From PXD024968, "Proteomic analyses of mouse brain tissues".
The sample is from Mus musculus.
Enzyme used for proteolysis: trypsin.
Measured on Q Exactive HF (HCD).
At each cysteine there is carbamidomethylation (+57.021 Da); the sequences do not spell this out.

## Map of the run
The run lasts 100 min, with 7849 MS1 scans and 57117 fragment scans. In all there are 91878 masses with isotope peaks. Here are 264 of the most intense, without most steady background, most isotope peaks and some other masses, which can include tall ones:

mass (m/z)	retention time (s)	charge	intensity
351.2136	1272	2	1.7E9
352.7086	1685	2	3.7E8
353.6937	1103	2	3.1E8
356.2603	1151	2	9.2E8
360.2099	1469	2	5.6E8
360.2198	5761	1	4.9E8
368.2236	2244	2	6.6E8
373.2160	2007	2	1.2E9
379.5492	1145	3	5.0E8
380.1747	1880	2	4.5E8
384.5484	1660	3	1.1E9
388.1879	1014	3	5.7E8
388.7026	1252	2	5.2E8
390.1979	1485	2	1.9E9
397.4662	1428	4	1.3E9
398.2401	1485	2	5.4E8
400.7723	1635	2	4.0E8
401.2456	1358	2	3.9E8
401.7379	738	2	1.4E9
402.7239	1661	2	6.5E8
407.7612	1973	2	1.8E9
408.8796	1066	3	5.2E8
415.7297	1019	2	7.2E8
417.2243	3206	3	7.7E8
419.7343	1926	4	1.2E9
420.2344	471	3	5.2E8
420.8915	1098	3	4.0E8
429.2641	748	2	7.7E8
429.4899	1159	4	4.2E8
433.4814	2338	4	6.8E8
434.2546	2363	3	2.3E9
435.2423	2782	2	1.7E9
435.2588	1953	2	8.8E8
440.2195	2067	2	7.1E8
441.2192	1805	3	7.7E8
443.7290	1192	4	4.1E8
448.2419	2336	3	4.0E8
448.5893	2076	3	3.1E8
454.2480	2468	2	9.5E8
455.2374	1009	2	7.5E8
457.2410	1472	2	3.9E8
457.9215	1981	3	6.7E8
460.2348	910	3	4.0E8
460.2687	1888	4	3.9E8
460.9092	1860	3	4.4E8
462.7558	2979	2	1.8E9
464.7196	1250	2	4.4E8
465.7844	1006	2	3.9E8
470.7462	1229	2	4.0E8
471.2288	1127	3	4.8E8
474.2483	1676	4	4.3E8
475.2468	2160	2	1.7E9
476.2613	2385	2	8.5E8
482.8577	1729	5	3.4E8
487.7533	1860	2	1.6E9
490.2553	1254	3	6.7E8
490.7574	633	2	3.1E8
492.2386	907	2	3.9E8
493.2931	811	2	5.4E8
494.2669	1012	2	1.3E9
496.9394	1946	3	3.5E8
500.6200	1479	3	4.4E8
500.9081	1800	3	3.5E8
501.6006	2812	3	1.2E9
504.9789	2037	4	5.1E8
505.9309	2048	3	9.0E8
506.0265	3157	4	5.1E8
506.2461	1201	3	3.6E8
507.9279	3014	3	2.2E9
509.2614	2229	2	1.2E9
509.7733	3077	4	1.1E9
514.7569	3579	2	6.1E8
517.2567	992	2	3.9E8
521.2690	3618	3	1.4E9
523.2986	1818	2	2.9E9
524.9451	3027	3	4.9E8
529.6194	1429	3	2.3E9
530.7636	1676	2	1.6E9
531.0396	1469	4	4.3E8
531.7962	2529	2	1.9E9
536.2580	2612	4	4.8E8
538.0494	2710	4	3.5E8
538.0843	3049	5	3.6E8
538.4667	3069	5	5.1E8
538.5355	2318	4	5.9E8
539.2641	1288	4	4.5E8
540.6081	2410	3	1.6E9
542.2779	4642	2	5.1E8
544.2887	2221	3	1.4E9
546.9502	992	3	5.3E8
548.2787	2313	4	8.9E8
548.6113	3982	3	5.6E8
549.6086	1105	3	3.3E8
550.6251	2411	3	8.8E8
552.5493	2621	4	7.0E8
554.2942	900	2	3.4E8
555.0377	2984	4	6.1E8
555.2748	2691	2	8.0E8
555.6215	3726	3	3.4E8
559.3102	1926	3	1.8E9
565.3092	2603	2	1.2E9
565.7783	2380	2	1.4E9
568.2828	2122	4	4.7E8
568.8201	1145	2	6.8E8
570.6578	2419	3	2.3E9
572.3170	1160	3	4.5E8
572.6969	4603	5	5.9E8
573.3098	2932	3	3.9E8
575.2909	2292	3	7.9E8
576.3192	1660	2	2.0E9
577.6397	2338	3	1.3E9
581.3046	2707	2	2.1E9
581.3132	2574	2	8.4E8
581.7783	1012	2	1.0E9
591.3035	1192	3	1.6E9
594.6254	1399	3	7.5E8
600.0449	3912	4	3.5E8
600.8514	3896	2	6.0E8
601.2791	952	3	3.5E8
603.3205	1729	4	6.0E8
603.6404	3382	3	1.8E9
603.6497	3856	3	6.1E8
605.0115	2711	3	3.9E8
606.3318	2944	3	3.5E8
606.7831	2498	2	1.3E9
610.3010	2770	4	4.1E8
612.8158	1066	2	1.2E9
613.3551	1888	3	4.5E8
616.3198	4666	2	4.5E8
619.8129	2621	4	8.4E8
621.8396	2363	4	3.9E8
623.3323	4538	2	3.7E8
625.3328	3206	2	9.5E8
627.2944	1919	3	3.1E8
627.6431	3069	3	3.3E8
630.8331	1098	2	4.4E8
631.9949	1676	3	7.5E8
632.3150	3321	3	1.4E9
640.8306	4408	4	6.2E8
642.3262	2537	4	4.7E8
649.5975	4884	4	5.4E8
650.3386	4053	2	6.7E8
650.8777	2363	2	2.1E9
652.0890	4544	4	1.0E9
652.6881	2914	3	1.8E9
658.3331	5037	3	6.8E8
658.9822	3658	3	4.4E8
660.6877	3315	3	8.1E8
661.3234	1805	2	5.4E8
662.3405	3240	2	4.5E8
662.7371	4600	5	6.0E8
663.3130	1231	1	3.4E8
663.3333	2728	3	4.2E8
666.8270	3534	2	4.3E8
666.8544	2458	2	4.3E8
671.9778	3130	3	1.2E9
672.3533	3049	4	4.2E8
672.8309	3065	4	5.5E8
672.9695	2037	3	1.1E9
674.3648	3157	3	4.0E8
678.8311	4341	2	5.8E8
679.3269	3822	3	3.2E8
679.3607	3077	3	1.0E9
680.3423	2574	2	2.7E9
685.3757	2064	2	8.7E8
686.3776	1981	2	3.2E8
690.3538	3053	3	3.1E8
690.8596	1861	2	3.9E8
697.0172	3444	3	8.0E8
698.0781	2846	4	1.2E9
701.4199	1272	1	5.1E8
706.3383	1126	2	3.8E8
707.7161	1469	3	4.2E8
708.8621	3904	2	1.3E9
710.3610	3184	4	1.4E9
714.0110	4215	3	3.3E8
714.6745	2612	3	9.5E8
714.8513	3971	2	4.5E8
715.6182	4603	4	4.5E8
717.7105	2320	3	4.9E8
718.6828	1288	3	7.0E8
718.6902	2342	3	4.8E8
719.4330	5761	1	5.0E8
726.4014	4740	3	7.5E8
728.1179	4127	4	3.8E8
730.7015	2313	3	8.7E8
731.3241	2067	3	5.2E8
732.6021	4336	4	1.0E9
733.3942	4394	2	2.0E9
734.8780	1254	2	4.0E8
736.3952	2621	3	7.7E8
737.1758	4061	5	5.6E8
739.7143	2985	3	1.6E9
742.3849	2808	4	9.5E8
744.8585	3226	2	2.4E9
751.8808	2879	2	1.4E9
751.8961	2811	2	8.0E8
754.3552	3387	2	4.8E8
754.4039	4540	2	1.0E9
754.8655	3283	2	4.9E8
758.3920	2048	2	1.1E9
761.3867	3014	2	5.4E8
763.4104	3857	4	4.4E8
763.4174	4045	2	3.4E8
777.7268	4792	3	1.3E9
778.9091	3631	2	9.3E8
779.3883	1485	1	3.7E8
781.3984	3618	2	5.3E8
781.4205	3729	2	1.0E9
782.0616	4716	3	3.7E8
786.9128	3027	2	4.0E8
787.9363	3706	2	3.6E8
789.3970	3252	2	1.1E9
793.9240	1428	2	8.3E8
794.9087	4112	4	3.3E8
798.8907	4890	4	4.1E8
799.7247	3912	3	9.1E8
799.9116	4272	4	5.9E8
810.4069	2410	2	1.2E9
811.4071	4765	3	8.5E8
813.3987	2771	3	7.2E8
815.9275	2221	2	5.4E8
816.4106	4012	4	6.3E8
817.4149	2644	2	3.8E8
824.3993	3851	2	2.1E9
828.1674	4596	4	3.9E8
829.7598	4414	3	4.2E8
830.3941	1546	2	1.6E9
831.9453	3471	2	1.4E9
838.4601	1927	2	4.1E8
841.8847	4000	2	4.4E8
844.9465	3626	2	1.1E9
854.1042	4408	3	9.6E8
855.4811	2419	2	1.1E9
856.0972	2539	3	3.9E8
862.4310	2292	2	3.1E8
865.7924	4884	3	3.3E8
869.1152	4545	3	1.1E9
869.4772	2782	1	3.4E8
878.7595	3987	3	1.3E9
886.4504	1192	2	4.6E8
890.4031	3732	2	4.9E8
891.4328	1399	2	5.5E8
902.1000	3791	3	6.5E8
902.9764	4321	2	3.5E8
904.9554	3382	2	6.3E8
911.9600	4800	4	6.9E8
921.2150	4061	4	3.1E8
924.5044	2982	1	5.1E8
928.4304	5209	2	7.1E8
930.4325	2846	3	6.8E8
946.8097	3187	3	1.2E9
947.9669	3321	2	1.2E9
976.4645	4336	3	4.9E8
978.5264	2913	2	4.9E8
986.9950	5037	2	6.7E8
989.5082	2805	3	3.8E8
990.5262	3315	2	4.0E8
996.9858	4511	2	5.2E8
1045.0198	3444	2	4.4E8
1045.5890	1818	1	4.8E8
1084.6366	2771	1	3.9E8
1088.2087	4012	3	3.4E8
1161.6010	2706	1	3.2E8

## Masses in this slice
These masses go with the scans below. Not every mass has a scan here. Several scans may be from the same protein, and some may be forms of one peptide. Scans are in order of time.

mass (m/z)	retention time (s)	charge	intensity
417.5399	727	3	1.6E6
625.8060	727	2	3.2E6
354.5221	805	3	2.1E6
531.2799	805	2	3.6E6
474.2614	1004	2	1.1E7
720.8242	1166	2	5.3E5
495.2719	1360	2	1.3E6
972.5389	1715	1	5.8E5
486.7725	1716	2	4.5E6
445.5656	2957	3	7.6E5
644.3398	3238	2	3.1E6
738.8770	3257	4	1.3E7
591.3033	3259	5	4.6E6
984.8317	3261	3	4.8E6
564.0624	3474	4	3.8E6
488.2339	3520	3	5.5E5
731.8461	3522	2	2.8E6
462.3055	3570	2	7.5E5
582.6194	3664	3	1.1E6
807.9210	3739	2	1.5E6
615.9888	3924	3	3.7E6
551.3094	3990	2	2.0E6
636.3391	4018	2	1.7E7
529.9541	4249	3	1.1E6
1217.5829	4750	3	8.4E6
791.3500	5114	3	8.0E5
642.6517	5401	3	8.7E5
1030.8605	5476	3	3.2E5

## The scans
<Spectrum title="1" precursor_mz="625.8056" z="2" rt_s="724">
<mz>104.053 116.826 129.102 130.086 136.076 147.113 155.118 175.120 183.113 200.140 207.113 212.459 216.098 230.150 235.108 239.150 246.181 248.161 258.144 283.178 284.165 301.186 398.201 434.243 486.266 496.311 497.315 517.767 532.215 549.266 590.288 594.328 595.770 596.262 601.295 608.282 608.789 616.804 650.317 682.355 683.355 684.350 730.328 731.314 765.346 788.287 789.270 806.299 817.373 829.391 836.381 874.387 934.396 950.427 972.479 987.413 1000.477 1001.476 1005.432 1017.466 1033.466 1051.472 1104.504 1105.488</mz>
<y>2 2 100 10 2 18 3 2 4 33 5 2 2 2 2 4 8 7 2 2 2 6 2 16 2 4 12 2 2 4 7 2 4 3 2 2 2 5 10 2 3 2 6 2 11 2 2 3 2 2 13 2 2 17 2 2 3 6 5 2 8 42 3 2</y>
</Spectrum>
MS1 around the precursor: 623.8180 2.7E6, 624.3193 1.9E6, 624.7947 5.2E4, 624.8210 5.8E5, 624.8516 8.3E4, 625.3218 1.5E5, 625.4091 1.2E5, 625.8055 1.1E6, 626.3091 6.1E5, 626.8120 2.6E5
Candidates, best first: {"AKTNADTDGMVK": 0.99}
Interpreted peaks: 104.053 is Imm-M, 129.102 is y1-H2O+, 130.086 is y1-NH3+, 147.113 is y1+, 183.113 is b2-NH3+, 200.140 is b2+, 216.098 is int TN, 230.150 is int KT, 246.181 is y2+, 283.178 is b3-H2O+, 301.186 is b3+, 398.201 is b4-NH3+, 434.243 is y4+, 486.266 is b5+, 549.266 is y5+, 590.288 is y11++, 601.295 is b6+, 616.804 is precursor-H2O++, 650.317 is y6+, 765.346 is y7+, 817.373 is b8+, 836.381 is y8+, 874.387 is b9+, 950.427 is y9+, 987.413 is b10-H2O+, 1005.432 is b10+, 1033.466 is y10-H2O+, 1051.472 is y10+, 1104.504 is b11+

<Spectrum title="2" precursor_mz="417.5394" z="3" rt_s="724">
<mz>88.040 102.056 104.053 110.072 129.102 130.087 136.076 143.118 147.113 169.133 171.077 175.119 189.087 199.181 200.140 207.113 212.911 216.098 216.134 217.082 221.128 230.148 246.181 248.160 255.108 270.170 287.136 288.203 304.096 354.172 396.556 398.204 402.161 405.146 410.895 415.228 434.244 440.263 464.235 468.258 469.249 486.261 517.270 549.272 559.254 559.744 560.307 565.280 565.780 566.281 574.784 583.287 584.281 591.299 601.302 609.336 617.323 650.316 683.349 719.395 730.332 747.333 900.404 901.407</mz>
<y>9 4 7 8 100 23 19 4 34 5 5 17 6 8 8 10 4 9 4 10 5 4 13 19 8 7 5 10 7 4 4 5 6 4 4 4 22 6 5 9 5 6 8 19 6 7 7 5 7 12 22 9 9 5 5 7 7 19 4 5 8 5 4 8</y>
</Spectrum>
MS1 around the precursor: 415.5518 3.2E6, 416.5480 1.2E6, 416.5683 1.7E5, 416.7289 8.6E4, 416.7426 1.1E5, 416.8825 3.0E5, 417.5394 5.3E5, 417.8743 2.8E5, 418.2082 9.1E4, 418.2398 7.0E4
The same neutral mass as scan 1, in a different charge state and at about the same time. The peaks in common include scan 1's b2+, b5+, b6+, y1+, y2+, y4+, y5+ and y6+.
Candidates, best first: {"AKTNADTDGMVK": 0.99}
Interpreted peaks: 88.040 is Imm-D, 104.053 is Imm-M, 129.102 is y1-H2O+, 130.087 is y1-NH3+, 147.113 is y1+, 200.140 is b2+, 246.181 is y2+, 287.136 is int TNA, 304.096 is int DGM, 398.204 is b4-NH3+, 402.161 is int TNAD, 405.146 is int TDGM, 415.228 is b4+, 434.244 is y4+, 468.258 is b5-H2O+, 469.249 is b5-NH3+, 486.261 is b5+, 549.272 is y5+, 583.287 is b6-H2O+, 601.302 is b6+, 650.316 is y6+, 747.333 is y7-H2O+

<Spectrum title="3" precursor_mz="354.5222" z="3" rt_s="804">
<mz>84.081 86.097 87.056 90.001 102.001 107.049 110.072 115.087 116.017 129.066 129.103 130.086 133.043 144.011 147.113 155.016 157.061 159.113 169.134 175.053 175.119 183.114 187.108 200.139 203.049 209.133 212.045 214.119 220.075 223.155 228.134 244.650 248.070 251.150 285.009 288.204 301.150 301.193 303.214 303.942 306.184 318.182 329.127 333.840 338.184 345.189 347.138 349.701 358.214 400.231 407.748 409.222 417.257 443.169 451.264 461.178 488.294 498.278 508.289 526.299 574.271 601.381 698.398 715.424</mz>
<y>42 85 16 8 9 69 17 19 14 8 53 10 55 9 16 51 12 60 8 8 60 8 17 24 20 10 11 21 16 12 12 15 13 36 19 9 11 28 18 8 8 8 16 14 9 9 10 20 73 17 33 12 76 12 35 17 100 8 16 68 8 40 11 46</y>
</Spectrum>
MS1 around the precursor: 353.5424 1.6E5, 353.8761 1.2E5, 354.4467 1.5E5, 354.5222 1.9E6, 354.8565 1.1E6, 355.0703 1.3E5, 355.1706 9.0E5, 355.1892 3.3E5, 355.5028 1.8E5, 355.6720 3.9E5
Candidates, best first: {"CSVNLANKR": 0.99}
Interpreted peaks: 84.081 is Imm-K-NH3, 86.097 is Imm-L/I, 87.056 is Imm-N, 133.043 is a1+, 159.113 is int SV-CO, 175.119 is y1+, 187.108 is int SV, 200.139 is int NL-CO, 209.133 is y3++, 214.119 is int VN, 220.075 is a2+, 228.134 is int NL, 244.650 is y4++, 248.070 is b2+, 301.150 is int SVN, 301.193 is y5++, 303.214 is y2+, 329.127 is b3-H2O+, 347.138 is b3+, 349.701 is y6-NH3++, 358.214 is y6++, 400.231 is y3-NH3+, 407.748 is y7++, 417.257 is y3+, 443.169 is b4-H2O+, 451.264 is y8++, 461.178 is b4+, 488.294 is y4+, 574.271 is b5+, 601.381 is y5+, 698.398 is y6-NH3+, 715.424 is y6+

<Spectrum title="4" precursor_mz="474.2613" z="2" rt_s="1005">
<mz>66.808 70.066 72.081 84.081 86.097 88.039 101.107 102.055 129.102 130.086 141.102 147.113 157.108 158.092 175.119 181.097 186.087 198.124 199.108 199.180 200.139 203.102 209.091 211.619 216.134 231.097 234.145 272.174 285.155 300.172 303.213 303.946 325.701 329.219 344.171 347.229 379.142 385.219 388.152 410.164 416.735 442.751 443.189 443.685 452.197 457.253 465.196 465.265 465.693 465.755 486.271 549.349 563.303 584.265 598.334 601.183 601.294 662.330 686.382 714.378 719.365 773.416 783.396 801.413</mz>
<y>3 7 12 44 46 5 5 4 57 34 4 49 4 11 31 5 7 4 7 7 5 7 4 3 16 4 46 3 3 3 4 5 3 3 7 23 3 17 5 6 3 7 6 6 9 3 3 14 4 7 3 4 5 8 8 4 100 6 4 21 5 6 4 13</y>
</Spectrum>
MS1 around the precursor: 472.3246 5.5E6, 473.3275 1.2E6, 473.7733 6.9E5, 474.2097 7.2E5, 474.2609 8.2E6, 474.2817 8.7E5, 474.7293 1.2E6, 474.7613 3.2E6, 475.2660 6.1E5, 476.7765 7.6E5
Candidates, best first: {"RIDTDLSK": 0.99}
Interpreted peaks: 84.081 is Imm-K-NH3, 86.097 is Imm-L/I, 88.039 is Imm-D, 101.107 is Imm-K, 129.102 is y1-H2O+, 130.086 is y1-NH3+, 147.113 is y1+, 216.134 is y2-H2O+, 234.145 is y2+, 329.219 is y3-H2O+, 347.229 is y3+, 385.219 is b3+, 486.271 is b4+, 563.303 is y5+, 584.265 is b5-NH3+, 601.294 is b5+, 686.382 is a6+, 714.378 is b6+, 773.416 is a7+, 783.396 is b7-H2O+, 801.413 is b7+

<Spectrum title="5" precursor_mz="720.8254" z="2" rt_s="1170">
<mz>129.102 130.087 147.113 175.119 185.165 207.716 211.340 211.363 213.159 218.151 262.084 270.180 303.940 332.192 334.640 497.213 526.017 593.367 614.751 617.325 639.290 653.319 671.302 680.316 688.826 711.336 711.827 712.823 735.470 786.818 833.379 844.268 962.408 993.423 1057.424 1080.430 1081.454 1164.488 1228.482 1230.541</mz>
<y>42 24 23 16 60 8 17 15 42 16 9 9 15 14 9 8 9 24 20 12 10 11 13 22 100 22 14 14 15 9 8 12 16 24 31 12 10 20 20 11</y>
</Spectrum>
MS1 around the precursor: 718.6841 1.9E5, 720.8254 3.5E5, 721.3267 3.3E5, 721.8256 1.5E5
Candidates, best first: {"VLGNPSNEEM(ox)NAK, carrying a sodium ion in place of a proton (+21.982 Da) at an undetermined site": 0.90}
Interpreted peaks: 129.102 is y1-H2O+, 130.087 is y1-NH3+, 147.113 is y1+, 185.165 is a2+, 213.159 is b2+, 218.151 is y2+, 270.180 is b3+, 332.192 is y3+, 614.751 is y11++, 639.290 is y12-CH4SO++, 671.302 is y12++, 688.826 is precursor-CH4SO++, 711.827 is precursor-H2O++, 833.379 is b8+, 962.408 is b9+, 993.423 is y9-CH4SO+, 1057.424 is y9+, 1164.488 is y11-CH4SO+, 1228.482 is y11+, 1230.541 is b12-CH4SO+

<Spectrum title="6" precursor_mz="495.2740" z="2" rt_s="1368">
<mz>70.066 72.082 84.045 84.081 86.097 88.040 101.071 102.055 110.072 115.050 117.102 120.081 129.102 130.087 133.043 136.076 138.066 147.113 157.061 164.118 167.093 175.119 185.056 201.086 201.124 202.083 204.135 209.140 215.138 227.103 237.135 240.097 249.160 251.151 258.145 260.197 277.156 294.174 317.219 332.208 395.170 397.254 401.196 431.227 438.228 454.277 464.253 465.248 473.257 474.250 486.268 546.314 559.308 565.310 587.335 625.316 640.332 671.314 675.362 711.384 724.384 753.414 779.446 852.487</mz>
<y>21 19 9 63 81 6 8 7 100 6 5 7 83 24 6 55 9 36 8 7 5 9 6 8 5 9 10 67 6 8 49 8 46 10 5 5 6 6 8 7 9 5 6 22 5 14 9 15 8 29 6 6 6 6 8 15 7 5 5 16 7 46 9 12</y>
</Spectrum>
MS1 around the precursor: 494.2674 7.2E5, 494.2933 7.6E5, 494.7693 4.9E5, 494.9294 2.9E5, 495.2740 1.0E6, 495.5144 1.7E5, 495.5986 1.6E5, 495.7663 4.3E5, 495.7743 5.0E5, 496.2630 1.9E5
Candidates, best first: {"HVLATLGEK + a sodium ion in place of a proton (+21.982 Da) (site open)": 0.90}
Interpreted peaks: 72.082 is Imm-V, 84.081 is Imm-K-NH3, 86.097 is Imm-L/I, 110.072 is Imm-H, 129.102 is y1-H2O+, 130.087 is y1-NH3+, 147.113 is y1+, 209.140 is a2+, 215.138 is int TL, 237.135 is b2+, 332.208 is b3-H2O+, 486.268 is precursor-H2O++, 640.332 is y6+, 753.414 is y7+, 852.487 is y8+

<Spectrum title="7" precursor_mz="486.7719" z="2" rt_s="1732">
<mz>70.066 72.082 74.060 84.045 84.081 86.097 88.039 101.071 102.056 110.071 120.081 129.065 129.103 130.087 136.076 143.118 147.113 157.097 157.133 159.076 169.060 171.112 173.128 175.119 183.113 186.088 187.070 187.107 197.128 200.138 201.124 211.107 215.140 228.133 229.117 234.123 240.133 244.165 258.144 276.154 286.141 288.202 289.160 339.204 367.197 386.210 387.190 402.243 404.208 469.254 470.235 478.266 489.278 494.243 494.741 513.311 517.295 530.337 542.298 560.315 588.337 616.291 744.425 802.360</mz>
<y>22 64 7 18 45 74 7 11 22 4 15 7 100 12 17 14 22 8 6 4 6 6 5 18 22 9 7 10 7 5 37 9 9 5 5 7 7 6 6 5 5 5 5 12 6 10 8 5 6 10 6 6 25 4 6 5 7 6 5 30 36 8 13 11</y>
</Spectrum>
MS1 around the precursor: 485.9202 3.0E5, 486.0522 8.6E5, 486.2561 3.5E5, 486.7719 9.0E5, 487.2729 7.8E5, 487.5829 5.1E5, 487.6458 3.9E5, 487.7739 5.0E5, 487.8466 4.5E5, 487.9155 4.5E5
Candidates, best first: {"EVGVALQEK": 0.99}
Interpreted peaks: 72.082 is Imm-V, 84.045 is Imm-E-H2O, 84.081 is Imm-K-NH3, 86.097 is Imm-L/I, 101.071 is Imm-Q, 102.056 is a1+, 129.103 is y1-H2O+, 130.087 is y1-NH3+, 147.113 is y1+, 201.124 is a2+, 211.107 is b2-H2O+, 228.133 is int GVA, 229.117 is b2+, 258.144 is a3+, 276.154 is y2+, 286.141 is b3+, 367.197 is b4-H2O+, 386.210 is y3-H2O+, 387.190 is y3-NH3+, 404.208 is y3+, 478.266 is precursor-NH3++, 517.295 is y4+, 588.337 is y5+, 744.425 is y7+
Looks chimeric with: KATDAEADVASLNR, charge 3, m/z 487.58; its peaks: 175.119 is y1+, 200.138 is b2+, 289.160 is y2+, 402.243 is y3+, 489.278 is y4+, 560.315 is y5+, 616.291 is b6+, 802.360 is b8+

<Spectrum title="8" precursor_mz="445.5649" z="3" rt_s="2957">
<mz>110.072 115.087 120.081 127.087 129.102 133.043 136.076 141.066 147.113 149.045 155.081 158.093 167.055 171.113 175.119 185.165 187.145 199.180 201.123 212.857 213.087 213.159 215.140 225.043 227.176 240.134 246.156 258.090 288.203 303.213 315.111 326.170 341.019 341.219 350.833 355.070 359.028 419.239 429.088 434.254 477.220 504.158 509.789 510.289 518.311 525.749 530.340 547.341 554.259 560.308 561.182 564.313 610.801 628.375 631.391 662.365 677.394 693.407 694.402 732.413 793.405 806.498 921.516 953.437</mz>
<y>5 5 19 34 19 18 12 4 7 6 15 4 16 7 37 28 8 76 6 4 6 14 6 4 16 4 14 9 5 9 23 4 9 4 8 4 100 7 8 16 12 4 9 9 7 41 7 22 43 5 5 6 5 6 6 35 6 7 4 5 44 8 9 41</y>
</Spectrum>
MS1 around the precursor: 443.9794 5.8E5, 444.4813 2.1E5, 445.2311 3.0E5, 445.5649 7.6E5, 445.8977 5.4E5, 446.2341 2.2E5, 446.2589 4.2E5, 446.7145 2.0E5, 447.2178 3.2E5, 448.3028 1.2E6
Candidates, best first: {"LLGPCMDIMKR selected as M+1": 0.90}
Interpreted peaks: 127.087 is int GP-CO, 133.043 is Imm-C(cam), 155.081 is int GP, 158.093 is y1-NH3+, 171.113 is int LG, 175.119 is y1+, 199.180 is a2+, 227.176 is b2+, 258.090 is int PC, 303.213 is y2+, 315.111 is int GPC, 350.833 is y8+++, 434.254 is y3+, 477.220 is y7++, 504.158 is int PCMD, 525.749 is y8++, 547.341 is y4+, 554.259 is y9++, 610.801 is y10++, 662.365 is y5+, 793.405 is y6+, 953.437 is y7+

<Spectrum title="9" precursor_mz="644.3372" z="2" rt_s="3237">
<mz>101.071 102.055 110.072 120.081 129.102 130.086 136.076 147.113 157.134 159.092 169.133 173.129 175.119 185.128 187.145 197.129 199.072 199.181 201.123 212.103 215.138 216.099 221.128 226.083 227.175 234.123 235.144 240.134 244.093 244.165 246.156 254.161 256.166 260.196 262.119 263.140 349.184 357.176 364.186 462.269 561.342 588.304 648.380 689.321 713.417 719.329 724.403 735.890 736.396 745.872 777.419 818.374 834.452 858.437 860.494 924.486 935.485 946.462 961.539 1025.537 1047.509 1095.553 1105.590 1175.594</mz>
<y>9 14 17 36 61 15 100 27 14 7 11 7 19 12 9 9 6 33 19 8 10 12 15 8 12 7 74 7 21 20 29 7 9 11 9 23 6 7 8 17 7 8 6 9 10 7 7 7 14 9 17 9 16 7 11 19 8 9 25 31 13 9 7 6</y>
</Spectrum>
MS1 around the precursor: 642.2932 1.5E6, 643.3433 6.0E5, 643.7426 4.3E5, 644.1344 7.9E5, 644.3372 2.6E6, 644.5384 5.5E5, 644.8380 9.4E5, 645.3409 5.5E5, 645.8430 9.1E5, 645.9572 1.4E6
Candidates, best first: {"VYTFEM(ox)QIIK": 0.99}
Interpreted peaks: 101.071 is Imm-Q, 102.055 is Imm-E, 120.081 is Imm-F, 129.102 is y1-H2O+, 130.086 is y1-NH3+, 136.076 is Imm-Y, 147.113 is y1+, 235.144 is a2+, 260.196 is y2+, 263.140 is b2+, 364.186 is b3+, 648.380 is y5+, 713.417 is y6-CH4SO+, 777.419 is y6+, 860.494 is y7-CH4SO+, 924.486 is y7+, 961.539 is y8-CH4SO+, 1025.537 is y8+

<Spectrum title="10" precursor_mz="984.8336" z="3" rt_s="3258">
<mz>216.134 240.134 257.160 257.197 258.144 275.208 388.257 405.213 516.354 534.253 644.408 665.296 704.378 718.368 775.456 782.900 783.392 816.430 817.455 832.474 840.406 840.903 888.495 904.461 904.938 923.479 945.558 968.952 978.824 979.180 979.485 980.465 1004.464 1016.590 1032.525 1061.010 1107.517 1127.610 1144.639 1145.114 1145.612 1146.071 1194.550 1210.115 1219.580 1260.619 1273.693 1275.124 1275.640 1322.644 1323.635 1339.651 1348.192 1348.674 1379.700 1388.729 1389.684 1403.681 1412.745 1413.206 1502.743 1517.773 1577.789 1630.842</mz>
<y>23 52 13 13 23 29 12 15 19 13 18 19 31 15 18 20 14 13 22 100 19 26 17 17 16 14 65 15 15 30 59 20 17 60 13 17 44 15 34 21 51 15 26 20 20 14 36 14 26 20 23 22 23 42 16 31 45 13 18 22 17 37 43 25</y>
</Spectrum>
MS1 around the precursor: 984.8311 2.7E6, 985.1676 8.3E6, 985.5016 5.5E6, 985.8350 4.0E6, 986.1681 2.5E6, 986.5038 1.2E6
Candidates, best first: {"QQIQHHSSFASALESLTEFSRRHQK": 0.90}
Interpreted peaks: 257.160 is y2-H2O+, 258.144 is y2-NH3+, 978.824 is precursor-H2O+++, 1339.651 is b23++, 1348.674 is y23++, 1388.729 is y11+, 1403.681 is b24++, 1517.773 is y12+, 1630.842 is y13+

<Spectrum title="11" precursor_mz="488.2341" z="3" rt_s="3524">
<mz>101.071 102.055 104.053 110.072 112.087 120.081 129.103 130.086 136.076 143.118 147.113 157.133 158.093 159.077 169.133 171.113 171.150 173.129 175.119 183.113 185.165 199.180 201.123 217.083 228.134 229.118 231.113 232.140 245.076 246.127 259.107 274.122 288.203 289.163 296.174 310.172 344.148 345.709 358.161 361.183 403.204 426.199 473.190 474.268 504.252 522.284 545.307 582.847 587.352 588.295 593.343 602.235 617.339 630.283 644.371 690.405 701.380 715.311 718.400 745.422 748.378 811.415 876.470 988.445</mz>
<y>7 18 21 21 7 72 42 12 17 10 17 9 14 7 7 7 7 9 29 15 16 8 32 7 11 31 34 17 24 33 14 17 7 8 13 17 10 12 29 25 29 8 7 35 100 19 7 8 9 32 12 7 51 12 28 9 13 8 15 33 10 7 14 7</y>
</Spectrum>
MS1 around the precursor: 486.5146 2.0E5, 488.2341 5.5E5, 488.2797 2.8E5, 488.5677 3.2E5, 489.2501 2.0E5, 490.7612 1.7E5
Candidates, best first: {"IDEVEEMLTNNR": 0.99}
Interpreted peaks: 102.055 is Imm-E, 104.053 is Imm-M, 112.087 is Imm-R-NH3, 158.093 is y1-NH3+, 175.119 is y1+, 201.123 is a2+, 229.118 is b2+, 289.163 is y2+, 344.148 is int DEV, 358.161 is b3+, 403.204 is y3+, 473.190 is int DEVE, 504.252 is y4+, 617.339 is y5+, 715.311 is b6+, 748.378 is y6+, 988.445 is y8-H2O+

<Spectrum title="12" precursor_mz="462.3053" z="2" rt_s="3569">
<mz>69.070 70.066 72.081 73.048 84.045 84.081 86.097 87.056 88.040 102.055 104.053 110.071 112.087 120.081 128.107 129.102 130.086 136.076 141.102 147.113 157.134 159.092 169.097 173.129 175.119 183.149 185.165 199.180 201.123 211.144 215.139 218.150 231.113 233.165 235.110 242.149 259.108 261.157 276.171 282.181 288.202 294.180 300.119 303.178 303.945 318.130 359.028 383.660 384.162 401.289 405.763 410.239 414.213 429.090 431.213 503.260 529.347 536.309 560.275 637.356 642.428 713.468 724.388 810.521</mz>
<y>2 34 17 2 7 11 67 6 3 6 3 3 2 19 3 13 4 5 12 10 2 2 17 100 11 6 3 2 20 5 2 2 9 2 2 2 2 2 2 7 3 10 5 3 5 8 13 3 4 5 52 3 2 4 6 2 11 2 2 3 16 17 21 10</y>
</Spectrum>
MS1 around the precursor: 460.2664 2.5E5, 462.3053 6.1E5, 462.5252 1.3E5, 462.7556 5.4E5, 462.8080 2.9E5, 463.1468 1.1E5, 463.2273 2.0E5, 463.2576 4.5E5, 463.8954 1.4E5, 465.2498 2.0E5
Candidates, best first: {"IPALQILR": 0.99}
Interpreted peaks: 70.066 is Imm-P, 84.045 is Imm-Q-NH3, 86.097 is Imm-L/I, 112.087 is Imm-R-NH3, 175.119 is y1+, 183.149 is a2+, 211.144 is b2+, 282.181 is b3+, 288.202 is y2+, 401.289 is y3+, 405.763 is y7++, 410.239 is int PALQ, 529.347 is y4+, 642.428 is y5+, 713.468 is y6+, 810.521 is y7+

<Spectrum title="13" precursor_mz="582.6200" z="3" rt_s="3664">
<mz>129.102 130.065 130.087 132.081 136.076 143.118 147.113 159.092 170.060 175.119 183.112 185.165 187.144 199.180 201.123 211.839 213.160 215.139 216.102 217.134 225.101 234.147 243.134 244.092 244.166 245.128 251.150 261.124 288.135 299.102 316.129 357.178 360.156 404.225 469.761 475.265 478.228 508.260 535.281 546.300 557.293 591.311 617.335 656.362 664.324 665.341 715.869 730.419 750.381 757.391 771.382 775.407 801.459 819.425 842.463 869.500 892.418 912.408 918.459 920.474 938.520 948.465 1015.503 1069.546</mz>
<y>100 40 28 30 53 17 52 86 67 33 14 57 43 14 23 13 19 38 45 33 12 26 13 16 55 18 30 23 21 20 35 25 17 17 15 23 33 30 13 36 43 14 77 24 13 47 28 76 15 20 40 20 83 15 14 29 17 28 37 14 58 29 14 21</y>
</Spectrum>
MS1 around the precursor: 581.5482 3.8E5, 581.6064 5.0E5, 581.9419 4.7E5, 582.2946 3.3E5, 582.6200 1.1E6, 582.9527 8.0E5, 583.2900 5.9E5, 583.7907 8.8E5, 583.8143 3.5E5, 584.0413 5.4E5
Candidates, best first: {"WETPYMHALAAAAASR": 0.99}
Interpreted peaks: 136.076 is Imm-Y, 159.092 is Imm-W, 175.119 is y1+, 245.128 is y2-NH3+, 288.135 is a2+, 316.129 is b2+, 404.225 is y4+, 469.761 is y10++, 475.265 is y5+, 535.281 is y11++, 546.300 is y6+, 617.335 is y7+, 665.341 is y13++, 715.869 is y14++, 730.419 is y8+, 771.382 is y15-H2O++, 801.459 is y9+, 938.520 is y10+, 1069.546 is y11+

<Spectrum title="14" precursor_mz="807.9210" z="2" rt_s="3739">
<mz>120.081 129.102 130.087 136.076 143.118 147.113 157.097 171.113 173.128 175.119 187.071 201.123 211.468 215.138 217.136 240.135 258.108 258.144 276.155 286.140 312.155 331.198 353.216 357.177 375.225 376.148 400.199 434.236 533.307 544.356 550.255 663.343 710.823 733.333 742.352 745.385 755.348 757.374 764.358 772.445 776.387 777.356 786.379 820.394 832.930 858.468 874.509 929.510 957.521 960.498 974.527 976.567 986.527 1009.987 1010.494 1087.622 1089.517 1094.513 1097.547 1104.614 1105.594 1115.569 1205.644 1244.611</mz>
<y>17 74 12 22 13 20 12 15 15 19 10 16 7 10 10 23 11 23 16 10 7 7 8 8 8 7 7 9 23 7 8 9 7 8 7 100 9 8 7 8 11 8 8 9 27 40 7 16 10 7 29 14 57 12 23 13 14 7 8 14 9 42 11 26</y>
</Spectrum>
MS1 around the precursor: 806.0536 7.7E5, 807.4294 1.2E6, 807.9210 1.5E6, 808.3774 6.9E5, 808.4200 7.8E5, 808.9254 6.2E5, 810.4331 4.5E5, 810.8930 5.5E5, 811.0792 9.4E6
Candidates, best first: {"GISLEEGALPDVSATR": 0.99}
Interpreted peaks: 143.118 is a2+, 171.113 is b2+, 173.128 is int IS-CO, 175.119 is y1+, 187.071 is int EG, 201.123 is int IS, 240.135 is b3-H2O+, 258.108 is int EGA, 258.144 is b3+, 312.155 is int PDV, 353.216 is b4-H2O+, 434.236 is y4+, 533.307 is y5+, 745.385 is y7+, 757.374 is b8+, 858.468 is y8+, 929.510 is y9+, 986.527 is y10+, 1115.569 is y11+, 1244.611 is y12+

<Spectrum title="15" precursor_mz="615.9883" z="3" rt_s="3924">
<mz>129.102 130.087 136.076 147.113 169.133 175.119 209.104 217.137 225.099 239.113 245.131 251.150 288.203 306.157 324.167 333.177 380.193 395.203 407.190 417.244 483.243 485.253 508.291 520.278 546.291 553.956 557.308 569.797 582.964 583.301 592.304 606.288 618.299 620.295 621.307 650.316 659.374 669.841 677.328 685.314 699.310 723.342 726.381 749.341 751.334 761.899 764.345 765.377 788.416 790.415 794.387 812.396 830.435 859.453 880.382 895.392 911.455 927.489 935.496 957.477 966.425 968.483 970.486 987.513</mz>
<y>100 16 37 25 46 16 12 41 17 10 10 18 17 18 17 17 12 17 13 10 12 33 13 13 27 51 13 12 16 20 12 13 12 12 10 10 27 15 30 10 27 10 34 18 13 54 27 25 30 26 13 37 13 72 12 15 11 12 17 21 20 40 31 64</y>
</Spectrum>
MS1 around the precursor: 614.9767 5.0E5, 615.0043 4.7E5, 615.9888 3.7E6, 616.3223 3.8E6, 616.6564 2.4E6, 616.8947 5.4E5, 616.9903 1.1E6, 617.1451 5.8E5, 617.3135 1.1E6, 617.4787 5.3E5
Candidates, best first: {"ALEPPAEDHRDEVVLR": 0.90}
Interpreted peaks: 175.119 is y1+, 288.203 is y2+, 569.797 is y9++, 592.304 is y15+++, 669.841 is y11++

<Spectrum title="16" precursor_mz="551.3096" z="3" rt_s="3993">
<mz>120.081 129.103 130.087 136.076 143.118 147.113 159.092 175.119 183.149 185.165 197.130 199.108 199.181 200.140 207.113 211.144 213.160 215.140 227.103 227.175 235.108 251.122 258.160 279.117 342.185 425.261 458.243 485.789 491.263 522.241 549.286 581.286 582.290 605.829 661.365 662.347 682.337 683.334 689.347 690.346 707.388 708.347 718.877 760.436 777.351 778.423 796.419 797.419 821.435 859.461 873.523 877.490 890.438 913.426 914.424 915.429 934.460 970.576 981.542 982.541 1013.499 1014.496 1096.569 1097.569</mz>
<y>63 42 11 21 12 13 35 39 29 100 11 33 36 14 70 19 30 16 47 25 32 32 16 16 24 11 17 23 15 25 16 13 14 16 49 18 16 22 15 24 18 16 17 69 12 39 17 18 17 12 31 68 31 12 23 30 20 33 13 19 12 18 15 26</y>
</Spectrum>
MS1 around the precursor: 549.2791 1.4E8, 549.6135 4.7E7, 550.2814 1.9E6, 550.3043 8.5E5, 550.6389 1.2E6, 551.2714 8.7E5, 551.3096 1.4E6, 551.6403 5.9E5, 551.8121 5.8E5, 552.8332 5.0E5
Candidates, best first: unassigned

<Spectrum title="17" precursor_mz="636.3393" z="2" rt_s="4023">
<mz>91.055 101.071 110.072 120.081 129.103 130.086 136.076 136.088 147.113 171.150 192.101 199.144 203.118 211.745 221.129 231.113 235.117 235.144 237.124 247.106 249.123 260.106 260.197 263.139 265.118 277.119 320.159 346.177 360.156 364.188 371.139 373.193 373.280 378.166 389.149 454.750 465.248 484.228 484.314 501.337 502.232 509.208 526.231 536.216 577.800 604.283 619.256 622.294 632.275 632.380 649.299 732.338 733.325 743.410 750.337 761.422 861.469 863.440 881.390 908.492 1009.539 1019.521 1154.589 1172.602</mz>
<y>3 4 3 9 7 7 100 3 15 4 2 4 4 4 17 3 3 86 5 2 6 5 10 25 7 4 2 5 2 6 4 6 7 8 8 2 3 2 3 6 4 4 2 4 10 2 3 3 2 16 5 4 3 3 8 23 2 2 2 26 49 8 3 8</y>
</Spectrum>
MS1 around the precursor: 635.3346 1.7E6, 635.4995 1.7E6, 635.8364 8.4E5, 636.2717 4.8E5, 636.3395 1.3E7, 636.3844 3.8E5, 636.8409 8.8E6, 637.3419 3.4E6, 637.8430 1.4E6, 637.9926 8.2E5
Relative to scan 9, the neutral mass is about 16.00 Da lighter. The peaks in common include that scan's b2+, b3+, y1+ and y2+. Moved by the same mass: that scan's y5+ to 632.380, y6+ to 761.422, y7+ to 908.492, y8+ to 1009.539.
Candidates, best first: {"VYTFEMQIIK": 0.99}
Interpreted peaks: 101.071 is Imm-Q, 120.081 is Imm-F, 129.103 is y1-H2O+, 130.086 is y1-NH3+, 136.076 is Imm-Y, 147.113 is y1+, 221.129 is int TF-CO, 231.113 is int TF-H2O, 235.144 is a2+, 237.124 is int YT-CO, 247.106 is int YT-H2O, 249.123 is int TF, 260.106 is int MQ, 260.197 is y2+, 263.139 is b2+, 265.118 is int YT, 277.119 is int FE, 346.177 is b3-H2O+, 360.156 is int TFE-H2O, 364.188 is b3+, 371.139 is int EMQ-H2O, 373.193 is int MQI, 373.280 is y3+, 378.166 is int TFE, 389.149 is int EMQ, 454.750 is y7++, 484.314 is y4-NH3+, 501.337 is y4+, 502.232 is int EMQI, 509.208 is int TFEM, 536.216 is int FEMQ, 577.800 is y9-H2O++, 632.380 is y5+, 743.410 is y6-H2O+, 761.422 is y6+, 881.390 is b7-H2O+, 908.492 is y7+, 1009.539 is y8+, 1154.589 is y9-H2O+, 1172.602 is y9+

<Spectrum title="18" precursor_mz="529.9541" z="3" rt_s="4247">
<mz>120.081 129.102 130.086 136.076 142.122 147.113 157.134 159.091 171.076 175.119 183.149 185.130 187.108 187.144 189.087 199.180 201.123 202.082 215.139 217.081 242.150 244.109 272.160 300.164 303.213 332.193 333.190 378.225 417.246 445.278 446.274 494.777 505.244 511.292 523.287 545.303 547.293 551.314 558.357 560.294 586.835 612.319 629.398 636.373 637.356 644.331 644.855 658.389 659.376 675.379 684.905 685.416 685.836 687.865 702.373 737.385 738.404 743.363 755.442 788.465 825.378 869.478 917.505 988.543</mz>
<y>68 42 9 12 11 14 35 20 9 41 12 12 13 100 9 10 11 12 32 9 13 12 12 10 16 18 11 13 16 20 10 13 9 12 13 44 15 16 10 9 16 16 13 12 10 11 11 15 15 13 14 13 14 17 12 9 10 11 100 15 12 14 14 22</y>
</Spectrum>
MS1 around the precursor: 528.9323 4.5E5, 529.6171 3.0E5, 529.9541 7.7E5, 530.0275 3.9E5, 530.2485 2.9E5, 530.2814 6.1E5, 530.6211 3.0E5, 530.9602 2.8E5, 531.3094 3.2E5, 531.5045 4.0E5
Candidates, best first: {"TIGVSNFNPLQIER": 0.99}
Interpreted peaks: 120.081 is Imm-F, 175.119 is y1+, 187.144 is a2+, 215.139 is b2+, 272.160 is b3+, 378.225 is y6++, 417.246 is y3+, 545.303 is y4+, 658.389 is y5+, 755.442 is y6+, 869.478 is y7+

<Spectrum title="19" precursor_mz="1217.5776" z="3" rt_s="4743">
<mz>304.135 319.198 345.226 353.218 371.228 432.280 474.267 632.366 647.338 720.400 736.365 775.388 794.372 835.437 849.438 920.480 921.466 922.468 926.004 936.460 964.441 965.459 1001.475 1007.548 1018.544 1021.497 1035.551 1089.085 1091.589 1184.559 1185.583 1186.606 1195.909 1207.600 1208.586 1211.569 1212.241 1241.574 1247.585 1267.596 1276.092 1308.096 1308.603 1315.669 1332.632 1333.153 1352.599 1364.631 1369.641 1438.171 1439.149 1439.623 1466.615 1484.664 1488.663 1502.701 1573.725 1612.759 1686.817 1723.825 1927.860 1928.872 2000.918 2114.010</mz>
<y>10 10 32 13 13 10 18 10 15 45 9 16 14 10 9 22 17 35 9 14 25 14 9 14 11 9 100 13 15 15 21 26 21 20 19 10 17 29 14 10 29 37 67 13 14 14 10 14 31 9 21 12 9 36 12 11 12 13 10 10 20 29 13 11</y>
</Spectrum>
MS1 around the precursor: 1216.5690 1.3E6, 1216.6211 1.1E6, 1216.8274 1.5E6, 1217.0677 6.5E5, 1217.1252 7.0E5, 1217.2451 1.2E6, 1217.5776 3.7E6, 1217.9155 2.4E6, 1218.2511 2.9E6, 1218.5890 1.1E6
Candidates, best first: {"KIEFEQFLPM(ox)MQAISNNKDQGGYEDFVEGLR selected as M+1": 0.80}
Interpreted peaks: 345.226 is y3+, 353.218 is b3-H2O+, 371.228 is b3+, 474.267 is y4+, 647.338 is b5+, 720.400 is y6+, 775.388 is b6+, 835.437 is y7+, 922.468 is b7+, 964.441 is y17++, 1007.548 is a8+, 1035.551 is b8+, 1184.559 is y10+, 1195.909 is precursor-CH4SO+++, 1211.569 is precursor-NH3+++, 1241.574 is y11+, 1276.092 is y23-CH4SO++, 1308.096 is y23++, 1308.603 is y23++ isotope, 1332.632 is y24-CH4SO++, 1352.599 is y12-NH3+, 1364.631 is y24++, 1369.641 is y12+, 1438.171 is y25++, 1484.664 is y13+, 1612.759 is y14+, 1927.860 is y17+, 1928.872 is y17+ isotope

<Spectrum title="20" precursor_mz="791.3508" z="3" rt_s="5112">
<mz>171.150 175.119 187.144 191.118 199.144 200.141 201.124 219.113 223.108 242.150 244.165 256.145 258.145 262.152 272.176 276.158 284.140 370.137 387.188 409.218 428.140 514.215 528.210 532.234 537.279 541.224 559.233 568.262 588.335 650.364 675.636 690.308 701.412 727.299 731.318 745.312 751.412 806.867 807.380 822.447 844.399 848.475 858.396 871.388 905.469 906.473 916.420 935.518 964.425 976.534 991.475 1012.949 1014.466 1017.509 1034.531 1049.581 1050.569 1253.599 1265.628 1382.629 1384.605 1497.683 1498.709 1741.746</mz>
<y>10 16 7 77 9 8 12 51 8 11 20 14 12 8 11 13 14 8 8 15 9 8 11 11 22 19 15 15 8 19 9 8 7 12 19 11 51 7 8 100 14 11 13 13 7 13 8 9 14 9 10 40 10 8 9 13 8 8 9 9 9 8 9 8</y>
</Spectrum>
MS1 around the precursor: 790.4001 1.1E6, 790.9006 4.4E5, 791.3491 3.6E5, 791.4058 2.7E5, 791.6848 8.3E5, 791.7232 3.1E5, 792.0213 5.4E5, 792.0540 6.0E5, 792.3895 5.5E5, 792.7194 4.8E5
Candidates, best first: {"AFEPWEDIQENFLYYEEK, carrying a sodium ion in place of a proton (+21.982 Da) at an undetermined site": 0.90}
Interpreted peaks: 191.118 is a2+, 219.113 is b2+, 258.145 is y2-H2O+, 276.158 is y2+, 387.188 is y3-H2O+, 528.210 is int PWED, 568.262 is y4+, 675.636 is y15+++, 731.318 is y5+, 806.867 is y12++, 844.399 is y6+, 871.388 is y13++, 964.425 is y14++, 991.475 is y7+, 1012.949 is y15++, 1384.605 is y10+, 1497.683 is y11+, 1741.746 is y13+

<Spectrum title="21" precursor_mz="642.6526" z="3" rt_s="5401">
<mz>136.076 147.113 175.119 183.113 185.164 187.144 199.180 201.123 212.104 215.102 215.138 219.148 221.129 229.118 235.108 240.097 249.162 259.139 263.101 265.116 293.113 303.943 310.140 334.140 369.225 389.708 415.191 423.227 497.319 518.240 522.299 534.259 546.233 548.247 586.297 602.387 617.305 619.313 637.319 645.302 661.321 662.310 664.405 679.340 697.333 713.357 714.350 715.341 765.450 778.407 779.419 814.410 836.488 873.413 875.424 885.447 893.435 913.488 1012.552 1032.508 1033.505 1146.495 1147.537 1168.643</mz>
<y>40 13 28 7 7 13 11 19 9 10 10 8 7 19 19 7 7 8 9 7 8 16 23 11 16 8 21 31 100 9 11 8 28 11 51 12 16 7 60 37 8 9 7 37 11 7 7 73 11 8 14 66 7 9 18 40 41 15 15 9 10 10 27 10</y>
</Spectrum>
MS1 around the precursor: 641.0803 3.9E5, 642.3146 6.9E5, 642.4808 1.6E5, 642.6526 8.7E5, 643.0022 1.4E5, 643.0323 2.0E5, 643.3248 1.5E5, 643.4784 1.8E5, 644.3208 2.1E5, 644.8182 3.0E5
Candidates, best first: no reliable match

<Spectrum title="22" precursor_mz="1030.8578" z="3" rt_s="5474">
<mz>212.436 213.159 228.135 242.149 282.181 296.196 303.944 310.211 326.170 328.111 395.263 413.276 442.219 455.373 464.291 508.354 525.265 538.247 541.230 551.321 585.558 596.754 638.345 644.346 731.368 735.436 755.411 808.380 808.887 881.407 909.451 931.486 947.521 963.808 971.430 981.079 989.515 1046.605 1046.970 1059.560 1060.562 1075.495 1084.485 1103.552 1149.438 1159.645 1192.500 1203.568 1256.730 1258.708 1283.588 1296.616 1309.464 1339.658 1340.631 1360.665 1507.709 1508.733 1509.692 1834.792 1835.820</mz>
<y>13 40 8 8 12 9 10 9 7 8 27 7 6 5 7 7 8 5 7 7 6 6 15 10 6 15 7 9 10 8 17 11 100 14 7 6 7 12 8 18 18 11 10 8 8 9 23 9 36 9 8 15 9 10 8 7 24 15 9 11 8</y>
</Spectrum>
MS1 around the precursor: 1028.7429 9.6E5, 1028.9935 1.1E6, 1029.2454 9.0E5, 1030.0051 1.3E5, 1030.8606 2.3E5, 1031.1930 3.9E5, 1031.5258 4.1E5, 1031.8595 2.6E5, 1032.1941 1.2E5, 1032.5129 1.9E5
Candidates, best first: {"VLLSICSLLCDPNPDDPLVPDIAQIYK plus a sodium ion in place of a proton (+21.982 Da), site not determined": 0.40}
Interpreted peaks: 213.159 is b2+, 310.211 is int PLV, 326.170 is int DPL, 395.263 is b4-H2O+, 413.276 is b4+, 508.354 is b5-H2O+, 525.265 is int PDIAQ, 551.321 is y4+, 735.436 is y6+, 755.411 is b7-H2O+, 947.521 is y8+, 1046.605 is y9+, 1256.730 is y11+, 1296.616 is b11+, 1339.658 is y23++, 1507.709 is b13+

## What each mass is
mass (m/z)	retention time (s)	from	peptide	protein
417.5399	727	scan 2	AKTNADTDGMVK	Dld
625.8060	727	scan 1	AKTNADTDGMVK	Dld
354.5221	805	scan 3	CSVNLANKR	Fhl1
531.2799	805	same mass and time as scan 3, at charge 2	CSVNLANKR	Fhl1
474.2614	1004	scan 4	RIDTDLSK	Sdhb
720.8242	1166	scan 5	VLGNPSNEEM(ox)NAK and a sodium ion in place of a proton (+21.982 Da), position not fixed by the fragments	Myl1
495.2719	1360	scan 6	HVLATLGEK with a sodium ion in place of a proton (+21.982 Da) (unlocalised)	Myl1 (or a close relative)
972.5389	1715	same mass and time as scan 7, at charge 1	EVGVALQEK	Akr1b1
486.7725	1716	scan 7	EVGVALQEK	Akr1b1
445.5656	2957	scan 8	LLGPCMDIMKR selected as M+1	Prkar2a
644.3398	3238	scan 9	VYTFEM(ox)QIIK	Mybpc1
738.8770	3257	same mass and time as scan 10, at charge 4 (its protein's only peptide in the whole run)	QQIQHHSSFASALESLTEFSRRHQK	Brip1 (rests on one peptide)
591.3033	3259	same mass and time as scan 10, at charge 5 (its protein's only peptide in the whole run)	QQIQHHSSFASALESLTEFSRRHQK	Brip1 (rests on one peptide)
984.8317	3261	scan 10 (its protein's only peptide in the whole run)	QQIQHHSSFASALESLTEFSRRHQK	Brip1 (rests on one peptide)
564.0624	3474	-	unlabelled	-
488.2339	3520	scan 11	IDEVEEMLTNNR	Ndufs2
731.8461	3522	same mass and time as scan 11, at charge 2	IDEVEEMLTNNR	Ndufs2
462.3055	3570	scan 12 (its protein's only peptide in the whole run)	IPALQILR	Ptcd3 (rests on one peptide)
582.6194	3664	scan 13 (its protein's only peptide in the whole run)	WETPYMHALAAAAASR	Gamt (rests on one peptide)
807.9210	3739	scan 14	GISLEEGALPDVSATR	Xirp1
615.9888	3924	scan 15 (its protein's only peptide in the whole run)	ALEPPAEDHRDEVVLR	Arhgap23 (rests on one peptide)
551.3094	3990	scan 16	unlabelled	-
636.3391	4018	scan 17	VYTFEMQIIK	Mybpc1
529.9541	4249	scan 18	TIGVSNFNPLQIER	Akr1b1
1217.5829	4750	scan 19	KIEFEQFLPM(ox)MQAISNNKDQGGYEDFVEGLR selected as M+1 (uncertain)	Myl1, if the peptide is right
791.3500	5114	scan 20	AFEPWEDIQENFLYYEEK, carrying a sodium ion in place of a proton (+21.982 Da) at an undetermined site	Apobec2
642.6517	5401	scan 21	unlabelled	-
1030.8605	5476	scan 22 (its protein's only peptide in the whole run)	VLLSICSLLCDPNPDDPLVPDIAQIYK and a sodium ion in place of a proton (+21.982 Da), position not fixed by the fragments (only a guess)	Ube2d1, if the peptide is right (rests on one peptide)

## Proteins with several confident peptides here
- Scans 5 and 6: 2 peptides of Myosin light chain 1/3, skeletal muscle isoform (Myl1, P05977). These scans cover residues 88-100 and 148-156 of its 188 residues. 1 of the peptides could also come from a close relative. Scan 19 may belong here too.
- Scans 7 and 18: 2 peptides of Aldo-keto reductase family 1 member B1 (Akr1b1, P45376). These scans cover residues 54-62 and 156-169 of its 316 residues.